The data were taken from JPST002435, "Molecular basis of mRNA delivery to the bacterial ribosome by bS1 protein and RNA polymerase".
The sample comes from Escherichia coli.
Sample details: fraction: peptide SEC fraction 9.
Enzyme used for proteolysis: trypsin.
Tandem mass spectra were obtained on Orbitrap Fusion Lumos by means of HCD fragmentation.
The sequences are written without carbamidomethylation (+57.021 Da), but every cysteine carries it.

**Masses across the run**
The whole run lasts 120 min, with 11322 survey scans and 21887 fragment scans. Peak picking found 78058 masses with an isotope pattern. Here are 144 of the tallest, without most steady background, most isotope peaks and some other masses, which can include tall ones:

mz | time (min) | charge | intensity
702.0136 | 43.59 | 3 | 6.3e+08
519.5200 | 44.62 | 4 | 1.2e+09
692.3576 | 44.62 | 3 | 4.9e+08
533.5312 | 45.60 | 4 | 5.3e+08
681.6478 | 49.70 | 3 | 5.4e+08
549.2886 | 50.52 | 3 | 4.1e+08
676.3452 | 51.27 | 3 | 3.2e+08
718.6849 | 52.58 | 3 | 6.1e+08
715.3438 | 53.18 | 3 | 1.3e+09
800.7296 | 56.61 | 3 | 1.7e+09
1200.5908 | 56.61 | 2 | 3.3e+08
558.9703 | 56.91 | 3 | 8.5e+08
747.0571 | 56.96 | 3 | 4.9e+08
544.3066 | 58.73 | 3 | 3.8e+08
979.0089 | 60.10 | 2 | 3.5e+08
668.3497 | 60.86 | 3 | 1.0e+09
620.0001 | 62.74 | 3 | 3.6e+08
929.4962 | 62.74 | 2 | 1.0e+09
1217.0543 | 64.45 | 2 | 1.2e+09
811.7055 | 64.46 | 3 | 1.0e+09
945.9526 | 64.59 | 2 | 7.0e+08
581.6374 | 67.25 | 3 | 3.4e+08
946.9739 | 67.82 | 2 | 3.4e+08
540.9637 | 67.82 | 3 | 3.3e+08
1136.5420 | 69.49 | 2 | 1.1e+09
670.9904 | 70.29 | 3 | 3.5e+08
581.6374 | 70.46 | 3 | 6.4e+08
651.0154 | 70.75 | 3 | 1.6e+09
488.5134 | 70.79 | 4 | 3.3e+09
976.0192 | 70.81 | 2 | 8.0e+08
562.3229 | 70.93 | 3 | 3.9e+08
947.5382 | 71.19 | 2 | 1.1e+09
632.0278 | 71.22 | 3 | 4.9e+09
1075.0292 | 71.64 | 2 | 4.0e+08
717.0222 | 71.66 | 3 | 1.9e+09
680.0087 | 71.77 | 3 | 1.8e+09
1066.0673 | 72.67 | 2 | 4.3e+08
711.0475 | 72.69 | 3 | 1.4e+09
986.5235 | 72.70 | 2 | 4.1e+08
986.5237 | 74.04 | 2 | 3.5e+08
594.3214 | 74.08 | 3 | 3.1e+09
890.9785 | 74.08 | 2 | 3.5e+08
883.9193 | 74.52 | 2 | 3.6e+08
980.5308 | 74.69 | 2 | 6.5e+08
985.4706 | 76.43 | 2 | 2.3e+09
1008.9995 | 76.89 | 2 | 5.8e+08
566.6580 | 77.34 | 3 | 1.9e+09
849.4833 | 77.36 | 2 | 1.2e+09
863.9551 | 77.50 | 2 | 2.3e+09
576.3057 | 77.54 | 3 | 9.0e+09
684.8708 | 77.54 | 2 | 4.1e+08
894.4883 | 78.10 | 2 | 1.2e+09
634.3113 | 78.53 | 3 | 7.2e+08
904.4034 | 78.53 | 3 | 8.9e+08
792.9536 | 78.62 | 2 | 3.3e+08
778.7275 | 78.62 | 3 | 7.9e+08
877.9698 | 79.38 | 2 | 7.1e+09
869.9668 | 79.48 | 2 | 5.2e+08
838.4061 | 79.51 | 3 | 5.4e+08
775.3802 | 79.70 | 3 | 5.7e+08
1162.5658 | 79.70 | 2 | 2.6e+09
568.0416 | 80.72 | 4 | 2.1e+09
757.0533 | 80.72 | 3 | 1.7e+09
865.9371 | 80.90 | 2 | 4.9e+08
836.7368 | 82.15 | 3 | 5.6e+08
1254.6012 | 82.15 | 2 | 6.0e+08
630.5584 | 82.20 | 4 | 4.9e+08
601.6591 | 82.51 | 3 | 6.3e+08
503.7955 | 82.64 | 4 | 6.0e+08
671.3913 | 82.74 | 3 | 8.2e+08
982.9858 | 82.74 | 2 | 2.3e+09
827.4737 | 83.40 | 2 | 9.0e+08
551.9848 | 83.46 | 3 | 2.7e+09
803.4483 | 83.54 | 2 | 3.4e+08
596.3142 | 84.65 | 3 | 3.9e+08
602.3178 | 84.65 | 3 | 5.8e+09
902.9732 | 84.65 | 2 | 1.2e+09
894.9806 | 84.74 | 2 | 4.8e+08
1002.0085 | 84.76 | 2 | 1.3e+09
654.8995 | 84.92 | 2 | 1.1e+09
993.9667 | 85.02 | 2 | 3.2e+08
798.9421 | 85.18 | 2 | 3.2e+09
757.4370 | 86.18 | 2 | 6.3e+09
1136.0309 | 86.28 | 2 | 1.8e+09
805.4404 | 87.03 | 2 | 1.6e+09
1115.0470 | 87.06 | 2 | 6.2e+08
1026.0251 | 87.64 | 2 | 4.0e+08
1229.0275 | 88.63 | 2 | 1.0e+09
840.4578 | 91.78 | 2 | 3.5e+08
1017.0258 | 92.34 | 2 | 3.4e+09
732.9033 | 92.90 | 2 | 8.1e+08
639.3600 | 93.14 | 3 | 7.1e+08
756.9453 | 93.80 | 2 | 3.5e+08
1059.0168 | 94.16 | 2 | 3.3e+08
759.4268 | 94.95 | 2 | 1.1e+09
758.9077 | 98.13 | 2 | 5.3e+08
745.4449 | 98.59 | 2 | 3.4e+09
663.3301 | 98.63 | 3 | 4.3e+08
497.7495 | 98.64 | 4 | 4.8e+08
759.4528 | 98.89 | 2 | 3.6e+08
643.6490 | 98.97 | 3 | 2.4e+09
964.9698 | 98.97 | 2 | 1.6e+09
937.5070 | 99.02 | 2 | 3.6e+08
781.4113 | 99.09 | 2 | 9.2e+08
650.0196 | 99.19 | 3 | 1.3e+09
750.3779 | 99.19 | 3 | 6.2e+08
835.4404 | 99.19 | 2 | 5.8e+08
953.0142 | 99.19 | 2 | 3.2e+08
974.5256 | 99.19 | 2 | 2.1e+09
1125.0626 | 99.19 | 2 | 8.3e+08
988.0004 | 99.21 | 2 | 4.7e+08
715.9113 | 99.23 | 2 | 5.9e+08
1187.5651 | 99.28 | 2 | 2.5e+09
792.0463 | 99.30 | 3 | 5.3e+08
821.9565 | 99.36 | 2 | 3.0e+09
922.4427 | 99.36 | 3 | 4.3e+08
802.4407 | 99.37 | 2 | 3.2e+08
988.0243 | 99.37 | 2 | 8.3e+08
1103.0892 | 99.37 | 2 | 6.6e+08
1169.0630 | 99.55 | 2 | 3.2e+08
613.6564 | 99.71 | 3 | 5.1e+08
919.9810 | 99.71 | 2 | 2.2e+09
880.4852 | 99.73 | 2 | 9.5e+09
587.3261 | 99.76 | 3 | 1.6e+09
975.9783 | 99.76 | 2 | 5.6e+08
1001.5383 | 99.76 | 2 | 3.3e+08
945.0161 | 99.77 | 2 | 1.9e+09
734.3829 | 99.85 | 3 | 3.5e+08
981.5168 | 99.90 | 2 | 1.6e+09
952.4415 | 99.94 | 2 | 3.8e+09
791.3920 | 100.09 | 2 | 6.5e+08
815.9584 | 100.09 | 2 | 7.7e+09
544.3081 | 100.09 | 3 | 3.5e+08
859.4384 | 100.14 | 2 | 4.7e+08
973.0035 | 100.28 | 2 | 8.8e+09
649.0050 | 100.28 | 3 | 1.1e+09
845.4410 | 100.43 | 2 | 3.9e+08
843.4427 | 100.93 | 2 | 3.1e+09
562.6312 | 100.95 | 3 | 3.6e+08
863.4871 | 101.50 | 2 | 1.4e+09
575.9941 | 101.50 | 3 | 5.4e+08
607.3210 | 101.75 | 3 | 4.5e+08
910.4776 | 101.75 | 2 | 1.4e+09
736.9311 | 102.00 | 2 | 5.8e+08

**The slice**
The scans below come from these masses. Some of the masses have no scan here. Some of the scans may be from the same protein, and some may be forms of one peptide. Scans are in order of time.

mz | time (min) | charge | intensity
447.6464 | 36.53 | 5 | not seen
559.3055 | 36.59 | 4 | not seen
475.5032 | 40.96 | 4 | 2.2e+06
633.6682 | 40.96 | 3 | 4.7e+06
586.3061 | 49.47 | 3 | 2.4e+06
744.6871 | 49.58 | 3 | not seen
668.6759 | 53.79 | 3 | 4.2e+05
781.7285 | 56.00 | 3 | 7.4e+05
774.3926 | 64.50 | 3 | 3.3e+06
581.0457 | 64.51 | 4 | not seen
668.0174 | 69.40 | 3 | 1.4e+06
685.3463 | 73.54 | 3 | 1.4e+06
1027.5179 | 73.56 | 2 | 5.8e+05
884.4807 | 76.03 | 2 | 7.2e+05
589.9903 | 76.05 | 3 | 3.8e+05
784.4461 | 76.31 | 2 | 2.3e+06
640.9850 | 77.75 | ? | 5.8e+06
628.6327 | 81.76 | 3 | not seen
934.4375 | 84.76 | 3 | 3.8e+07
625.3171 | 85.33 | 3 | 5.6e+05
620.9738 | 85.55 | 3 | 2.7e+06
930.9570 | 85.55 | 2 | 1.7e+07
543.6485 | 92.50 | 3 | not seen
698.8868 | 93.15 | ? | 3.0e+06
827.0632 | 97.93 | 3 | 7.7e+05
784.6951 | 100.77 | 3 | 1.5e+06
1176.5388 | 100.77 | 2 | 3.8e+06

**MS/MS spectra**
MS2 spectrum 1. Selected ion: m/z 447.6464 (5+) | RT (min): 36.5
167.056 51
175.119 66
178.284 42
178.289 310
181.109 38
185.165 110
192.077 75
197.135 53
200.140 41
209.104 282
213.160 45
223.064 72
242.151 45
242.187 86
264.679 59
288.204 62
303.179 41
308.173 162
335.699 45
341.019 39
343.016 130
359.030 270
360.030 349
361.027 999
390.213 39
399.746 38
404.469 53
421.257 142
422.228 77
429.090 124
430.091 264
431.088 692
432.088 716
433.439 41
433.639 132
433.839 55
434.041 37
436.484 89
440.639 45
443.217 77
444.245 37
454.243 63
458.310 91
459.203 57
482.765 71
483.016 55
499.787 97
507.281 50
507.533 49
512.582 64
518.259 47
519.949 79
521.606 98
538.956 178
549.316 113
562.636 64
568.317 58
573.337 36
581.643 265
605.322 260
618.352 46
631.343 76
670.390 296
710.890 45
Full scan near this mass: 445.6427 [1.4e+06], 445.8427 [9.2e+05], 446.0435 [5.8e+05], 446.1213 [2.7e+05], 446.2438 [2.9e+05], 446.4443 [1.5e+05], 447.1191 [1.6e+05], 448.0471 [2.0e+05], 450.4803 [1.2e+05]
Proposed peptide: AHVIAGAGHWVHAEKPDAVLR (99%)
Protein: Esterase YbfF (ybfF, P75736)
Annotation: 175.119 y1; 181.109 a2; 209.104 b2; 242.151 internal-IAG; 288.204 y2; 308.173 b3; 335.699 y6++; 399.746 y7++; 421.257 b4; 433.439 y20^5; 444.245 p-NH3^5; 458.310 y4; 499.787 y9++; 519.949 y13+++; 538.956 y14+++; 549.316 b6; 562.636 y15+++; 568.317 y10++; 573.337 y5; 581.643 y16+++; 605.322 y17+++; 670.390 y6; 710.890 y12++

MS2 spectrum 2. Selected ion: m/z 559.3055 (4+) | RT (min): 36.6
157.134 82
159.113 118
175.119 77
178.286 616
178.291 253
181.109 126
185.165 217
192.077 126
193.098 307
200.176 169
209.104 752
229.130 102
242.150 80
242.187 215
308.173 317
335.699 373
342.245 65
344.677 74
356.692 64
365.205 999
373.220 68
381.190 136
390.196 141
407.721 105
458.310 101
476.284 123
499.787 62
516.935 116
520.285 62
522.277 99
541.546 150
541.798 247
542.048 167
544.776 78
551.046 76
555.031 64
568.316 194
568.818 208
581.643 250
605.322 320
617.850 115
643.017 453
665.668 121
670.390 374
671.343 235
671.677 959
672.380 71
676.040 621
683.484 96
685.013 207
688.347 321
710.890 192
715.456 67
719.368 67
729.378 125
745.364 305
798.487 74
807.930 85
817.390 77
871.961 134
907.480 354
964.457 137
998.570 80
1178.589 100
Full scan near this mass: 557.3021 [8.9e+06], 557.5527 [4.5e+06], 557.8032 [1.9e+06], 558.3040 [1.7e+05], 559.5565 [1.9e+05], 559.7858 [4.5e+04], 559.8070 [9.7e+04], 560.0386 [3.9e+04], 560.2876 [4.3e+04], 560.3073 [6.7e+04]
Same neutral mass as scan 1, in a different charge state and at about the same time. Recurring here: that scan's y4, y6, y6++, y9++, y10++, y12++, y16+++ and y17+++.
Proposed peptide: AHVIAGAGHWVHAEKPDAVLR (99%)
Protein: Esterase YbfF (ybfF, P75736)
Annotation: 175.119 y1; 181.109 a2; 209.104 b2; 242.150 internal-IAG; 308.173 b3; 335.699 y6++; 407.721 b9++; 458.310 y4; 499.787 y9++; 522.277 b15+++; 541.546 y20++++; 541.798 y20++++ iso1; 542.048 y20++++ iso2; 568.316 y10++; 568.818 y10++ iso1; 581.643 y16+++; 605.322 y17+++; 617.850 y11++; 643.017 y18+++; 670.390 y6; 676.040 y19+++; 710.890 y12++; 798.487 y7; 807.930 y14++; 871.961 y16++; 907.480 y17++; 998.570 y9

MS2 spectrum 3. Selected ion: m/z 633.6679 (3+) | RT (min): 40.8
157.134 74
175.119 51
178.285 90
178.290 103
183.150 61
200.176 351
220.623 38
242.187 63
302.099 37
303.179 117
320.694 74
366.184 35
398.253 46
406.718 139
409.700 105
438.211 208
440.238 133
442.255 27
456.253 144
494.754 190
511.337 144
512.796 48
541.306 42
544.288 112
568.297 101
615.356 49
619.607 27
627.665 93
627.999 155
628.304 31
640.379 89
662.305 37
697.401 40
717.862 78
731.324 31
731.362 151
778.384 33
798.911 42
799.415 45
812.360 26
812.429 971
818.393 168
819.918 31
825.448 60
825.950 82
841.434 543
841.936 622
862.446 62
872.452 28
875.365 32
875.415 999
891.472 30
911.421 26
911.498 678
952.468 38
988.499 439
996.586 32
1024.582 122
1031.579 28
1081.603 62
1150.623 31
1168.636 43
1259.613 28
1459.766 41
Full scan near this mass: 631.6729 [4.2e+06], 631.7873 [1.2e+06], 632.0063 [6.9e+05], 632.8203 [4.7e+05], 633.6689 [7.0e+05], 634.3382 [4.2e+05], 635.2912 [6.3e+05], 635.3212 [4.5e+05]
Proposed peptide: RVAALEGDVLGSYQHGAR (99%)
Protein: Elongation factor Ts (tsf, P0A6P3)
Annotation: 175.119 y1; 220.623 y4++; 302.099 internal-EGD; 303.179 y3; 320.694 b6++; 366.184 y6++; 398.253 b4; 406.718 b8++; 409.700 y7++; 438.211 y8++; 440.238 y4; 456.253 b9++; 494.754 y9++; 511.337 b5; 512.796 b10++; 541.306 b11++; 544.288 y10++; 568.297 y5; 627.665 p-H2O+++; 627.999 p-NH3+++; 640.379 b6; 697.401 b7; 731.362 y6; 778.384 y15-NH3++; 798.911 b15++; 799.415 b15++ iso1; 812.429 b8; 818.393 y7; 875.415 y8; 911.498 b9; 988.499 y9; 996.586 a10; 1024.582 b10; 1081.603 b11; 1150.623 b12-H2O; 1168.636 b12; 1259.613 y12; 1459.766 b14

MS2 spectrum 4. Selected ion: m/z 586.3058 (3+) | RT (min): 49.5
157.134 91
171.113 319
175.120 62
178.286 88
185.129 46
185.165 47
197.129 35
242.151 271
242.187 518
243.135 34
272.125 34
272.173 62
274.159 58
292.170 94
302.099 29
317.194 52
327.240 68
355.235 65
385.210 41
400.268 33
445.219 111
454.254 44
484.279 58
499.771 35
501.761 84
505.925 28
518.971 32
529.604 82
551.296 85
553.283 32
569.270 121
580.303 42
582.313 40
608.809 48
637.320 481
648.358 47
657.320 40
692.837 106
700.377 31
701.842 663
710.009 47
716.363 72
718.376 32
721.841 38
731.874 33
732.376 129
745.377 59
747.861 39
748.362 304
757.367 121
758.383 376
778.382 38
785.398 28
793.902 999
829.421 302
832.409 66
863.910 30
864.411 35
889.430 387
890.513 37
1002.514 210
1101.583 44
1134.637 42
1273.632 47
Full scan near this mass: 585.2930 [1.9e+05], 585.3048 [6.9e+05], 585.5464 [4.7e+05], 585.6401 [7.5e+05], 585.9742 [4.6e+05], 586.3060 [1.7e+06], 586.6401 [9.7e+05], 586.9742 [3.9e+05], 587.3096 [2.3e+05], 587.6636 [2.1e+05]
Proposed peptide: VAALEGDVLGSYQHGAR[+14.0157] (50%) / something unlisted (50%)
Protein: Elongation factor Ts (tsf, P0A6P3), if the peptide is right
Annotation: 157.134 internal-AL-CO; 171.113 b2; 185.129 internal-AL; 242.151 b3; 243.135 internal-LE; 272.125 internal-GDV; 302.099 internal-EGD; 317.194 y3; 327.240 a4; 355.235 b4; 385.210 internal-AALE; 445.219 y8++; 454.254 y4; 484.279 b5; 501.761 y9++; 505.925 y14+++; 529.604 y15+++; 551.296 y10++; 553.283 y16+++; 580.303 p-H2O+++; 582.313 y5; 608.809 y11++; 637.320 y12++; 692.837 y13-H2O++; 701.842 y13++; 745.377 y6; 758.383 y14++; 793.902 y15++; 829.421 y16++; 832.409 y7; 889.430 y8; 1002.514 y9; 1101.583 y10; 1273.632 y12

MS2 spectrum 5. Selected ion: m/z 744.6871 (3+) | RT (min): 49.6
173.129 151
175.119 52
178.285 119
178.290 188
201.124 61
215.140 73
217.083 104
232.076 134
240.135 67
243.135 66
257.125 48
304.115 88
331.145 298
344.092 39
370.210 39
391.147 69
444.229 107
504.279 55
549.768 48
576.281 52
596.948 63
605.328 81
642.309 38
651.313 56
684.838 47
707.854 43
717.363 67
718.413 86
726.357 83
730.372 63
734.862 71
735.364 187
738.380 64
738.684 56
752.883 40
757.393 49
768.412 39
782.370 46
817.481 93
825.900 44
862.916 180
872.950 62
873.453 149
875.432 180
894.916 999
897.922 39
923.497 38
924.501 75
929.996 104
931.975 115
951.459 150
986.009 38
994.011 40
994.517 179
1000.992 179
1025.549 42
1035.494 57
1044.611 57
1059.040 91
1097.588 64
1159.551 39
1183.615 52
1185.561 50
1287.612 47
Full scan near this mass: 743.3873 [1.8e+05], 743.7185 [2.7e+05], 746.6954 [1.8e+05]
Proposed peptide: ACVIPEGM[+15.9949]VIGENAEEDARR (60%) / something unlisted (40%)
Protein: Glucose-1-phosphate adenylyltransferase (glgC, P0A6V3), if the peptide is right
Annotation: 175.119 y1; 232.076 b2; 331.145 b3; 444.229 b4; 738.684 p-H2O+++; 862.916 y16-CH4SO++; 894.916 y16++; 951.459 y17++; 1000.992 y18++

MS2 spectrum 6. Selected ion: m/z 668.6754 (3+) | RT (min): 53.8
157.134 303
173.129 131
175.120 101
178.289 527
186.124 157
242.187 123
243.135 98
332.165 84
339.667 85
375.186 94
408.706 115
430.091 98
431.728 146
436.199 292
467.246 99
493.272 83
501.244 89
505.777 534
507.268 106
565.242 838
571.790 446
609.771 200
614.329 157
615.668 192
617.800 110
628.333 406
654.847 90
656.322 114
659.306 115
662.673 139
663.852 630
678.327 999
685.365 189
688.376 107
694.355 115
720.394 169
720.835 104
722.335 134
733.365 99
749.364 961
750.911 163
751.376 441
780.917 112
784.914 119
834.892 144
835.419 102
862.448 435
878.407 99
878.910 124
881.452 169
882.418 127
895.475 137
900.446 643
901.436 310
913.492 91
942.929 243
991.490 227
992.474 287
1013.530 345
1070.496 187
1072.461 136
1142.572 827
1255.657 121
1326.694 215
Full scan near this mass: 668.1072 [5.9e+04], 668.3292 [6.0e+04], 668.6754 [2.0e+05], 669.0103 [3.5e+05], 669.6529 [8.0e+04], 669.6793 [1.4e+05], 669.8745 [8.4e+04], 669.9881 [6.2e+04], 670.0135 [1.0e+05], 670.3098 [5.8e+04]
Proposed peptide: KALTEANGDIELAIENM[+15.9949]R (90%)
Protein: Elongation factor Ts (tsf, P0A6P3)
Annotation: 175.120 y1; 243.135 internal-IE; 339.667 y5++; 375.186 y6++; 431.728 y7++; 436.199 y3; 501.244 y4-CH4SO; 507.268 b10++; 565.242 y4; 571.790 b11++; 614.329 y5-CH4SO; 628.333 b12++; 654.847 b13-H2O++; 662.673 p-H2O+++; 663.852 b13++; 678.327 y5; 685.365 y6-CH4SO; 720.394 b14++; 749.364 y6; 784.914 b15++; 862.448 y7; 900.446 b9; 991.490 y8; 1013.530 b10; 1142.572 b11; 1255.657 b12; 1326.694 b13

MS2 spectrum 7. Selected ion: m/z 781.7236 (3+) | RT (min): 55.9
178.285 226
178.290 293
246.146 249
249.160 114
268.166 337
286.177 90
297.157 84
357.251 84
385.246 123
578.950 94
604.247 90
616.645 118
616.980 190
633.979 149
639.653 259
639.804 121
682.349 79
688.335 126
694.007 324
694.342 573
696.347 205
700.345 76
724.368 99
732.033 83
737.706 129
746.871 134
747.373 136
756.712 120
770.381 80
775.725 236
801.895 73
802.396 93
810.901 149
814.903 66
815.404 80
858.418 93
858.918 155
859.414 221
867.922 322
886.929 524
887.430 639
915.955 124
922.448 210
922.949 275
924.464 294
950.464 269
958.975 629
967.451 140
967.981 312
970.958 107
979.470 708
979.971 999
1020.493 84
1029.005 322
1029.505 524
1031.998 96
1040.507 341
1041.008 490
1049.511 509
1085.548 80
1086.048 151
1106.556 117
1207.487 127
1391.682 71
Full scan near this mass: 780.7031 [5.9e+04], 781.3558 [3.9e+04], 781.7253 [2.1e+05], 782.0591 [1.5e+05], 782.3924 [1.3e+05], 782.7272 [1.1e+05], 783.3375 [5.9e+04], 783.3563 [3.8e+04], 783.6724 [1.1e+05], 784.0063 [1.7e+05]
Proposed peptide: QTHFLHQNNTGITQNLSYIGG (90%)
Protein: GTP 3',8-cyclase (moaA, P65383)
Annotation: 246.146 y3; 639.804 b11++; 696.347 b12++; 746.871 b13++; 747.373 b13++ iso1; 775.725 p-H2O+++; 801.895 b14-H2O++; 802.396 b14-H2O++ iso1; 810.901 b14++; 858.918 y16++; 859.414 b15-NH3++; 867.922 b15++; 915.955 b16-NH3++; 924.464 b16++; 958.975 b17-H2O++; 967.981 b17++; 1040.507 b18-H2O++; 1041.008 b18-NH3++; 1049.511 b18++; 1391.682 b12

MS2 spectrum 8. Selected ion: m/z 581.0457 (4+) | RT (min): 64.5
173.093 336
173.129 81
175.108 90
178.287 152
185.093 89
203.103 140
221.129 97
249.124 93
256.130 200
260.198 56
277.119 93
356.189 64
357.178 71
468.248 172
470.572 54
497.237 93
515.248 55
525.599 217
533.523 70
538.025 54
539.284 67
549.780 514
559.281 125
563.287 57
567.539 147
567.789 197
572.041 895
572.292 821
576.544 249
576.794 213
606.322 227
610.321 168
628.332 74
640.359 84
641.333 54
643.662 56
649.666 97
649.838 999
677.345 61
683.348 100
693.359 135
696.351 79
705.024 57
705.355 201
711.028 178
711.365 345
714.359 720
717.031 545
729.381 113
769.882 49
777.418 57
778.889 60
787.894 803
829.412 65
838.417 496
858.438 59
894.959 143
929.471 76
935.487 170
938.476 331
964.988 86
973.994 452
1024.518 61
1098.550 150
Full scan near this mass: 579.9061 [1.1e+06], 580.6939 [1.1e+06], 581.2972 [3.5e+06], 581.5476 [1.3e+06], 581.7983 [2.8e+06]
Proposed peptide: ATTTASLTFESLYGTHHGWLK (99%)
Protein: Ferric citrate uptake sigma factor FecI (fecI, P23484)
Annotation: 173.093 b2; 175.108 internal-TT-CO; 185.093 internal-TT-H2O; 203.103 internal-TT; 221.129 internal-TF-CO; 249.124 internal-TF; 256.130 b3-H2O; 260.198 y2; 277.119 internal-FE; 357.178 b4-H2O; 468.248 y8++; 515.248 b6-H2O; 525.599 y13+++; 538.025 y19++++; 549.780 y9++; 559.281 y14+++; 563.287 y20++++; 576.544 p-H2O++++; 576.794 p-NH3++++; 606.322 y10++; 628.332 b7-H2O; 640.359 y5; 649.666 y17+++; 649.838 y11++; 683.348 y18+++; 705.355 y12-H2O++; 714.359 y12++; 717.031 y19+++; 729.381 b8-H2O; 777.418 y6; 778.889 y13-H2O++; 787.894 y13++; 829.412 y14-H2O++; 838.417 y14++; 894.959 y15++; 929.471 y16-H2O++; 935.487 y8; 938.476 y16++; 964.988 y17-H2O++; 973.994 y17++; 1024.518 y18++; 1098.550 y9

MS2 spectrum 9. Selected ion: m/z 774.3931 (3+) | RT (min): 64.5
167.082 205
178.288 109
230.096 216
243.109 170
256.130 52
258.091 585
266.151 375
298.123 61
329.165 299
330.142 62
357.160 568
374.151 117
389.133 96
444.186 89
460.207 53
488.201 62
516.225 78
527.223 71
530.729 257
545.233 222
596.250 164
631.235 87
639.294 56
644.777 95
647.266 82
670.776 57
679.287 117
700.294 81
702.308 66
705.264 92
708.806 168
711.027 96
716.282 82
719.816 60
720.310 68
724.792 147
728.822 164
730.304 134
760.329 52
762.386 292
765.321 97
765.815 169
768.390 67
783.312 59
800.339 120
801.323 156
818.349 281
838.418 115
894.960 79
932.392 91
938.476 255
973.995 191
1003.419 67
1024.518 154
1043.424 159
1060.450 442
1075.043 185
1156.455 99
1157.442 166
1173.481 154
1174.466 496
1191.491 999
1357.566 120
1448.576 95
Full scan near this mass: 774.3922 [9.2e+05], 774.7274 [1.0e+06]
Same neutral mass as scan 8, in a different charge state and at about the same time. The peaks in common include scan 8's y14++, y15++, y16++, y17++ and y18++.
Proposed peptide: ATTTASLTFESLYGTHHGWLK (90%)
Protein: Ferric citrate uptake sigma factor FecI (fecI, P23484)
Annotation: 256.130 b3-H2O; 768.390 p-H2O+++; 838.418 y14++; 894.960 y15++; 938.476 y16++; 973.995 y17++; 1024.518 y18++; 1075.043 y19++

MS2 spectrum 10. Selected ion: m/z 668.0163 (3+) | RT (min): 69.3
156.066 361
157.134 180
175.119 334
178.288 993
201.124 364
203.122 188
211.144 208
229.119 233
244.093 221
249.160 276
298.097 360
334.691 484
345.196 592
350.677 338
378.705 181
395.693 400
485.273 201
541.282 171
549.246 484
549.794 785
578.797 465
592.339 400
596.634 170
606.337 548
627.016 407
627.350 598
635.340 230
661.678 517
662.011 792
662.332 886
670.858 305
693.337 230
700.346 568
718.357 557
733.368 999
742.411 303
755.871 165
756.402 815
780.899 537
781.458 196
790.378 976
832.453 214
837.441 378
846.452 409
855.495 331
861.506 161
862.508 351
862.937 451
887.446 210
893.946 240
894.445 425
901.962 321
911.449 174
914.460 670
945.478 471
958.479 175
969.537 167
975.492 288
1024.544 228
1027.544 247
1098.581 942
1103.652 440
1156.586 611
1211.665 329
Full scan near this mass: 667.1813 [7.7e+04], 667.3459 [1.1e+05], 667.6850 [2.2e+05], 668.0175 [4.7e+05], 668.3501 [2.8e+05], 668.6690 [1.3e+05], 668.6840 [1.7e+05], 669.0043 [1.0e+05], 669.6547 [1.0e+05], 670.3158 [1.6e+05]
Proposed peptide: KALTE[+14.0157]ANGDIELAIENMR (70%) / K[+14.0157]ALTEANGDIELAIENMR (15%) / something unlisted (15%)
Same sequence; the site is what is uncertain.
Protein: Elongation factor Ts (tsf, P0A6P3), if the peptide is right
Annotation (first sequence): 175.119 y1; 549.246 y4; 578.797 b11++; 635.340 b12++; 662.011 p-H2O+++; 662.332 y5; 670.858 b13++; 733.368 y6; 742.411 b7; 846.452 y7; 914.460 b9; 975.492 y8; 1027.544 b10; 1156.586 b11

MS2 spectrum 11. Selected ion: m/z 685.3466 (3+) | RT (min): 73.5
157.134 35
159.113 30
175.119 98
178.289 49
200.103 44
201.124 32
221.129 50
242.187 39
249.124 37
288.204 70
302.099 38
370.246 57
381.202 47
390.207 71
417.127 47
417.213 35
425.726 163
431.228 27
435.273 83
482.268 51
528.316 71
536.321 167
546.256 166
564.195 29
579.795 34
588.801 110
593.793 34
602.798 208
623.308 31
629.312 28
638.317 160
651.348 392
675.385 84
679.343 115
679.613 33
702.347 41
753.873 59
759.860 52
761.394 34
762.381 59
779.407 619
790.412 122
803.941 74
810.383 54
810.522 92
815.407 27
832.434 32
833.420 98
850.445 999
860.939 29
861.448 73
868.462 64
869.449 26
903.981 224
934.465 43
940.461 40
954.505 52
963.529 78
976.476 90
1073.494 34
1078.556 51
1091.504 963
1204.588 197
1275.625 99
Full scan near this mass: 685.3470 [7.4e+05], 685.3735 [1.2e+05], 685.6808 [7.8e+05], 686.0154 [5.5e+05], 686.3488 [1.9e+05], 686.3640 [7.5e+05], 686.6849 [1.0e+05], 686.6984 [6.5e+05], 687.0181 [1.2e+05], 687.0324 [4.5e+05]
Proposed peptide: KLQSAFDADDIAQDTFLR (99%)
Protein: Ferric citrate uptake sigma factor FecI (fecI, P23484)
Annotation: 175.119 y1; 200.103 internal-AQ; 221.129 internal-TF-CO; 242.187 b2; 249.124 internal-TF; 288.204 y2; 302.099 internal-DAD; 370.246 b3; 381.202 y6-H2O++; 390.207 y6++; 417.127 internal-DADD; 417.213 y7-NH3++; 425.726 y7++; 431.228 b8++; 435.273 y3; 482.268 y8++; 528.316 b5; 536.321 y4; 546.256 b10++; 593.793 b11-H2O++; 602.798 b11++; 629.312 b12-H2O++; 638.317 b12++; 651.348 y5; 675.385 b6; 679.343 p-H2O+++; 702.347 b13++; 759.860 b14++; 761.394 y6-H2O; 762.381 y6-NH3; 779.407 y6; 790.412 b7; 810.383 b15++; 832.434 y7-H2O; 833.420 y7-NH3; 850.445 y7; 861.448 b8; 940.461 b17++; 963.529 y8; 976.476 b9; 1073.494 b10-H2O; 1078.556 y9; 1091.504 b10; 1204.588 b11; 1275.625 b12

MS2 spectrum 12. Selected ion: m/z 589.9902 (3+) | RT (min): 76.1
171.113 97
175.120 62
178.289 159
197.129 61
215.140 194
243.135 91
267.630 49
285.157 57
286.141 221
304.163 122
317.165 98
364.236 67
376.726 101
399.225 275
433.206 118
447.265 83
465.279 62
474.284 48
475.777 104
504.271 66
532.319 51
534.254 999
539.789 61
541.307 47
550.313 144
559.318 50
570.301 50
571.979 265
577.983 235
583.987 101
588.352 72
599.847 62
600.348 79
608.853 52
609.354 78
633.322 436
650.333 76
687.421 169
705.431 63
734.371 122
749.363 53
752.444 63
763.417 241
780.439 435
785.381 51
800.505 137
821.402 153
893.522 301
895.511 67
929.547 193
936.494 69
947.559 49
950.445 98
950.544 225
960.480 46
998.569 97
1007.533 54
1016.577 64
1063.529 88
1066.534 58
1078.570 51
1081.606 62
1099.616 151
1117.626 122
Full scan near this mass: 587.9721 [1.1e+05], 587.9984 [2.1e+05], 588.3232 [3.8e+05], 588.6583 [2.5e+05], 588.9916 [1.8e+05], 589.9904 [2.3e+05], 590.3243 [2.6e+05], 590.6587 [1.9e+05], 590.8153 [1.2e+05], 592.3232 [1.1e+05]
Proposed peptide: EILIHVLESTVTEER (99%)
Protein: HTH-type transcriptional regulator AcrR (acrR, P0ACS9)
Annotation: 175.120 y1; 215.140 a2; 243.135 b2; 267.630 y4++; 304.163 y2; 317.165 y5++; 364.236 internal-LIH; 433.206 y3; 465.279 b8-H2O++; 474.284 b8++; 534.254 y4; 559.318 b10-H2O++; 583.987 p-H2O+++; 588.352 b5-H2O; 608.853 b11-H2O++; 609.354 b11-H2O++ iso1; 633.322 y5; 650.333 y11++; 687.421 b6-H2O; 705.431 b6; 734.371 y6; 763.417 y13++; 800.505 b7-H2O; 821.402 y7; 929.547 b8-H2O; 947.559 b8; 950.445 y8; 1016.577 b9-H2O; 1063.529 y9; 1117.626 b10-H2O

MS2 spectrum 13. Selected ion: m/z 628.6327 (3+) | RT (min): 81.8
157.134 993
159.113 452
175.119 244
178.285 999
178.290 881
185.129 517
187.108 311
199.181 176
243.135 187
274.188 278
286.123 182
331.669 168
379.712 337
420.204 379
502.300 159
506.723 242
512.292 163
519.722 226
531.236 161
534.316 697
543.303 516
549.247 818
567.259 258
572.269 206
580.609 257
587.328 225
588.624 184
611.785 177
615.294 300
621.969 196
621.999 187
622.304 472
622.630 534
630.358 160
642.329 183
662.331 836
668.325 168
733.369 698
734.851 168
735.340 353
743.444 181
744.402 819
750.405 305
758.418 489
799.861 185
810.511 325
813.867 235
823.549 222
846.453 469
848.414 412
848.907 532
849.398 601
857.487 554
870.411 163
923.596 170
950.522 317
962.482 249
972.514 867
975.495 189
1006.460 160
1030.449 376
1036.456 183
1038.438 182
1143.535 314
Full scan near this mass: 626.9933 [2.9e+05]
Proposed peptide: ALTEANGDIELAIENMR, carrying an aluminium ion in place of three protons (+23.958 Da) at an undetermined site (90%)
Protein: Elongation factor Ts (tsf, P0A6P3)
Annotation: 157.134 a2; 175.119 y1; 185.129 b2; 331.669 y5++; 420.204 y3; 531.236 y4-H2O; 549.247 y4; 567.259 y15+++; 622.630 p-H2O+++; 662.331 y5; 733.369 y6; 735.340 y13++; 799.861 y14++; 846.453 y7; 975.495 y8; 1038.438 b10

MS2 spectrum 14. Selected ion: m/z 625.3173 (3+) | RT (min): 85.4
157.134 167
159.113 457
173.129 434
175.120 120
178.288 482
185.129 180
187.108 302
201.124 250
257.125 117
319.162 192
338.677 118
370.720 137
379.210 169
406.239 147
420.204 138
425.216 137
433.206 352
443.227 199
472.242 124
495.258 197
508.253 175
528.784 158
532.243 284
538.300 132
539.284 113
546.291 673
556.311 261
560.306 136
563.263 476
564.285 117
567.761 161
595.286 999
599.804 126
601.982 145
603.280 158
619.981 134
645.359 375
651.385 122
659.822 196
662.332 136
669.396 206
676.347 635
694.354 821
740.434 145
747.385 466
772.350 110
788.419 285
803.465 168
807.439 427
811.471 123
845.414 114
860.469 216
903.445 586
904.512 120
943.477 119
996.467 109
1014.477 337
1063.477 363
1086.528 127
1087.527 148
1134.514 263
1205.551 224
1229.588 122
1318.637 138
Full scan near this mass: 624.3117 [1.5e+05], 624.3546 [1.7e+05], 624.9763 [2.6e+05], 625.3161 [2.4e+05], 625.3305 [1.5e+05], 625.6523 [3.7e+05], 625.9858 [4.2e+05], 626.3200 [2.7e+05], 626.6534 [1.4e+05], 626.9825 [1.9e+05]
Against scan 13, this peptide measures about 9.95 Da lighter. Recurring here: scan 13's b2, y1 and y3.
Proposed peptide: ALTEANGDIELAIE[+14.0157]NMR (90%)
Protein: Elongation factor Ts (tsf, P0A6P3)
Annotation: 157.134 a2; 175.120 y1; 185.129 b2; 338.677 y5++; 420.204 y3; 495.258 y8++; 563.263 y4; 676.347 y5; 747.385 y6; 772.350 b8; 845.414 y15++; 860.469 y7; 996.467 b10-H2O; 1014.477 b10

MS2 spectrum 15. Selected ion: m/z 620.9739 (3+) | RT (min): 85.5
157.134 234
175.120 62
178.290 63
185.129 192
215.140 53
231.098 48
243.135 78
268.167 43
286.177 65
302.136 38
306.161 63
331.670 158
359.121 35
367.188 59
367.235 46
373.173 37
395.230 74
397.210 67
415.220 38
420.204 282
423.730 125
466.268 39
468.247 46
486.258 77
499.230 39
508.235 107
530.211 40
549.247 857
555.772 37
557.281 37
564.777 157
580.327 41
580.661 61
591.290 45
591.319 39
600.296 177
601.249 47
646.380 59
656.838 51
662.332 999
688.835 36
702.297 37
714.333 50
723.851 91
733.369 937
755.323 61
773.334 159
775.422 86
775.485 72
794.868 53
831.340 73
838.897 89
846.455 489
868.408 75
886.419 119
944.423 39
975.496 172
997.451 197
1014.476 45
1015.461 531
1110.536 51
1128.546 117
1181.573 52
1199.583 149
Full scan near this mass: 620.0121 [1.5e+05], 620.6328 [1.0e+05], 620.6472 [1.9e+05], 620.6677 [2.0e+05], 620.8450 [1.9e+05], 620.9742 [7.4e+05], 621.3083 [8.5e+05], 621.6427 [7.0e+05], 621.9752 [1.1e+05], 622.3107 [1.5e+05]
Against scan 14, this peptide measures about 13.03 Da lighter. The peaks in common include scan 14's b2, y1 and y3. Shifted by that mass, divided by the ion's charge: scan 14's y15++ to 838.897.
Proposed peptide: ALTEAN[+0.9840]GDIELAIENMR (95%)
Protein: Elongation factor Ts (tsf, P0A6P3)
Annotation: 157.134 a2; 175.120 y1; 185.129 b2; 215.140 internal-LT; 231.098 internal-TE; 243.135 internal-IE; 268.167 b3-H2O; 286.177 b3; 302.136 internal-TEA; 306.161 y2; 331.670 y5++; 359.121 internal-AN[+0.9840]GD; 367.188 y6++; 397.210 b4-H2O; 415.220 b4; 420.204 y3; 423.730 y7++; 468.247 b5-H2O; 486.258 b5; 549.247 y4; 662.332 y5; 723.851 y13++; 733.369 y6; 755.323 b8-H2O; 773.334 b8; 838.897 y15++; 846.455 y7; 868.408 b9-H2O; 886.419 b9; 975.496 y8; 997.451 b10-H2O; 1015.461 b10; 1110.536 b11-H2O; 1128.546 b11; 1181.573 b12-H2O; 1199.583 b12

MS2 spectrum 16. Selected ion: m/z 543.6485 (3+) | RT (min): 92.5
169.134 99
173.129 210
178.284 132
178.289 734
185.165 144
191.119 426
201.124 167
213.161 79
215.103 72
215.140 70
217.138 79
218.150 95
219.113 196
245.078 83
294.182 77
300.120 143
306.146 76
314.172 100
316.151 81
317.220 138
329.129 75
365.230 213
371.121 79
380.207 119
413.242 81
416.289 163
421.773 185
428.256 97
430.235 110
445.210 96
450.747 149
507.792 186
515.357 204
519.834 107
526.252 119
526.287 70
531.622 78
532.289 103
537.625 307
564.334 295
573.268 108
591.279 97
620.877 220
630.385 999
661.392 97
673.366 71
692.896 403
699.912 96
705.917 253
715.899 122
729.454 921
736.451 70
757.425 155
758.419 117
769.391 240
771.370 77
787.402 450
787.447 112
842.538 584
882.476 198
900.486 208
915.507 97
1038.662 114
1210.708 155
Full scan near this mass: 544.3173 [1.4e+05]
Proposed peptide: AFSIDGPVLVDVVVAK (99%)
Protein: Pyruvate dehydrogenase [ubiquinone] (poxB, P07003)
Annotation: 185.165 internal-VL-CO; 191.119 a2; 201.124 y2-NH3; 213.161 internal-VL; 215.103 internal-VD; 218.150 y2; 219.113 b2; 306.146 b3; 314.172 internal-VDV; 316.151 internal-SID; 317.220 y3; 365.230 y7++; 413.242 internal-VDVV; 416.289 y4; 421.773 y8++; 515.357 y5; 519.834 y10++; 573.268 b6-H2O; 591.279 b6; 630.385 y6; 705.917 y14++; 729.454 y7; 769.391 b8-H2O; 787.402 b8; 842.538 y8; 882.476 b9-H2O; 900.486 b9; 1038.662 y10; 1210.708 y12

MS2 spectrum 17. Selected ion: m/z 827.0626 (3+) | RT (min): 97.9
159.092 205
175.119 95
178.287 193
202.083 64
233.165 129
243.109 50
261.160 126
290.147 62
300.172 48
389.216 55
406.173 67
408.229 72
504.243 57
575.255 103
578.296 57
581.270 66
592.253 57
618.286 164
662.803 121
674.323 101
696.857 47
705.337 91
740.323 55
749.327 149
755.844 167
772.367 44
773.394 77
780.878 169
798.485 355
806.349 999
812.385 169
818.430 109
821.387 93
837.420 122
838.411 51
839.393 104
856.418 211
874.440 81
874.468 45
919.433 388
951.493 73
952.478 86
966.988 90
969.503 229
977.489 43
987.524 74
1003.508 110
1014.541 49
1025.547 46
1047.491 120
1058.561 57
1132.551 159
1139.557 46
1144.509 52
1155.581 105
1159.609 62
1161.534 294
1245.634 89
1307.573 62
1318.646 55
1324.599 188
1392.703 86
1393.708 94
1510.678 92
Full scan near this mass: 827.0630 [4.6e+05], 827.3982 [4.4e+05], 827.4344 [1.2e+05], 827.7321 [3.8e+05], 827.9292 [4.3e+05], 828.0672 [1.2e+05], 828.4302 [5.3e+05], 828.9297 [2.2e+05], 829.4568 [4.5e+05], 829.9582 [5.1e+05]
Proposed peptide: SNNGSSPLVLWYNQLGMNDVDR (99%)
Protein: Phosphoenolpyruvate synthase (ppsA, P23538)
Annotation: 159.092 W immonium; 175.119 y1; 202.083 b2; 243.109 internal-NQ; 290.147 y2; 300.172 internal-LW; 389.216 y3; 406.173 internal-YNQ; 504.243 y4; 581.270 y10++; 592.253 internal-WYNQ; 618.286 y5; 662.803 y11++; 740.323 b8-NH3; 749.327 y6; 755.844 y12++; 806.349 y7; 812.385 y13++; 821.387 p-NH3+++; 838.411 b9-H2O; 839.393 b9-NH3; 856.418 b9; 919.433 y8; 951.493 b10-H2O; 952.478 b10-NH3; 966.988 y16++; 969.503 b10; 1047.491 y9; 1139.557 y20++; 1144.509 y10-NH3; 1155.581 b11; 1161.534 y10; 1307.573 y11-NH3; 1318.646 b12; 1324.599 y11; 1510.678 y12

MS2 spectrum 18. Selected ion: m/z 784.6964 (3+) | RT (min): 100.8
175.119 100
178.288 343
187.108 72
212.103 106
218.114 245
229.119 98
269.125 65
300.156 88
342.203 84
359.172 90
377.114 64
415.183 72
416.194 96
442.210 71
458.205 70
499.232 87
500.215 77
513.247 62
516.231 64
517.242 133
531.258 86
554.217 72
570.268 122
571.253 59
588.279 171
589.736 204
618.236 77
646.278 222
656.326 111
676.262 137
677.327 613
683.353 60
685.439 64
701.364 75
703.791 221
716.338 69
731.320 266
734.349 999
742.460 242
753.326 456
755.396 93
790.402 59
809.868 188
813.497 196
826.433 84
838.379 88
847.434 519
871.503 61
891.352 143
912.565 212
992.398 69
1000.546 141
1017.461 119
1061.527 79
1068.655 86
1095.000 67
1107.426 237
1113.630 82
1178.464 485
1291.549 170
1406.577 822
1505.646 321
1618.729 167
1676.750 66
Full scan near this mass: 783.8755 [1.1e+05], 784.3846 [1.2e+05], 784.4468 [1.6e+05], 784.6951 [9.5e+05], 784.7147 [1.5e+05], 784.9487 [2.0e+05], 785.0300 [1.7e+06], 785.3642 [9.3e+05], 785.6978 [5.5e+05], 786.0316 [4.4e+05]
Proposed peptide: WGVDCICTDAIDVIGPNFTAQ (99%)
Protein: Glycerophosphodiester phosphodiesterase, cytoplasmic (ugpQ, P10908)
Annotation: 212.103 internal-PN; 218.114 y2; 229.119 internal-ID; 269.125 internal-GPN; 300.156 internal-DAI; 359.172 internal-PNF; 377.114 internal-CTD; 415.183 internal-DAID; 416.194 internal-GPNF; 458.205 b4; 531.258 internal-PNFTA; 618.236 b5; 677.327 y6; 716.338 y7-H2O; 731.320 b6; 734.349 y7; 847.434 y8; 891.352 b7; 992.398 b8; 1061.527 y10; 1107.426 b9; 1178.464 b10; 1291.549 b11; 1406.577 b12; 1505.646 b13; 1618.729 b14

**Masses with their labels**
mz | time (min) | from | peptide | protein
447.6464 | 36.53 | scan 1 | AHVIAGAGHWVHAEKPDAVLR | ybfF
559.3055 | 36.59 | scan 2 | AHVIAGAGHWVHAEKPDAVLR | ybfF
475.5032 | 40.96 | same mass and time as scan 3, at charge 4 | RVAALEGDVLGSYQHGAR | tsf
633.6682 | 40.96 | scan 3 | RVAALEGDVLGSYQHGAR | tsf
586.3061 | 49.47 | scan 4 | VAALEGDVLGSYQHGAR[+14.0157] (uncertain) | tsf, if the peptide is right
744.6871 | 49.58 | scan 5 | ACVIPEGM[+15.9949]VIGENAEEDARR (uncertain) | glgC, if the peptide is right
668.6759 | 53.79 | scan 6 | KALTEANGDIELAIENM[+15.9949]R | tsf
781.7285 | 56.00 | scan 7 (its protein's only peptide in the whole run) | QTHFLHQNNTGITQNLSYIGG | moaA (rests on one peptide)
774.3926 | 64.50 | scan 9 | ATTTASLTFESLYGTHHGWLK | fecI
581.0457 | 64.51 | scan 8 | ATTTASLTFESLYGTHHGWLK | fecI
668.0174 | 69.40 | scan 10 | KALTE[+14.0157]ANGDIELAIENMR (uncertain) | tsf, if the peptide is right
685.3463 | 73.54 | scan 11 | KLQSAFDADDIAQDTFLR | fecI
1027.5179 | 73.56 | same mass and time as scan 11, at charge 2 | KLQSAFDADDIAQDTFLR | fecI
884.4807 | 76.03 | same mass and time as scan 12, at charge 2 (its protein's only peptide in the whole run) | EILIHVLESTVTEER | acrR (rests on one peptide)
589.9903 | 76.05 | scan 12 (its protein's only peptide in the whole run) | EILIHVLESTVTEER | acrR (rests on one peptide)
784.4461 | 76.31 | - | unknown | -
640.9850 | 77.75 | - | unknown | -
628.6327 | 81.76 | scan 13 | ALTEANGDIELAIENMR with an aluminium ion in place of three protons (+23.958 Da) (unlocalised) | tsf
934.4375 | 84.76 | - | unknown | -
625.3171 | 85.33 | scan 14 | ALTEANGDIELAIE[+14.0157]NMR | tsf
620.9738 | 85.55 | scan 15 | ALTEAN[+0.9840]GDIELAIENMR | tsf
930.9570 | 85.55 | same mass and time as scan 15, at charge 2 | ALTEAN[+0.9840]GDIELAIENMR | tsf
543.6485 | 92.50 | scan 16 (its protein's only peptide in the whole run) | AFSIDGPVLVDVVVAK | poxB (rests on one peptide)
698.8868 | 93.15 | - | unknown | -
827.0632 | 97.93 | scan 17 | SNNGSSPLVLWYNQLGMNDVDR | ppsA
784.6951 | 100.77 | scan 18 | WGVDCICTDAIDVIGPNFTAQ | ugpQ
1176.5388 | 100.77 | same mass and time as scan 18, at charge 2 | WGVDCICTDAIDVIGPNFTAQ | ugpQ

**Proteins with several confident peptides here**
- Scans 3, 6, 13, 14 and 15: 3 peptides of Elongation factor Ts (tsf, P0A6P3). These scans cover residues 25-42 and 134-151 of its 283 residues. Scans 4 and 10 may belong here too.
- Scans 8, 9 and 11: 2 peptides of Ferric citrate uptake sigma factor FecI (fecI, P23484). These scans cover residues 5-25 and 31-48 of its 173 residues.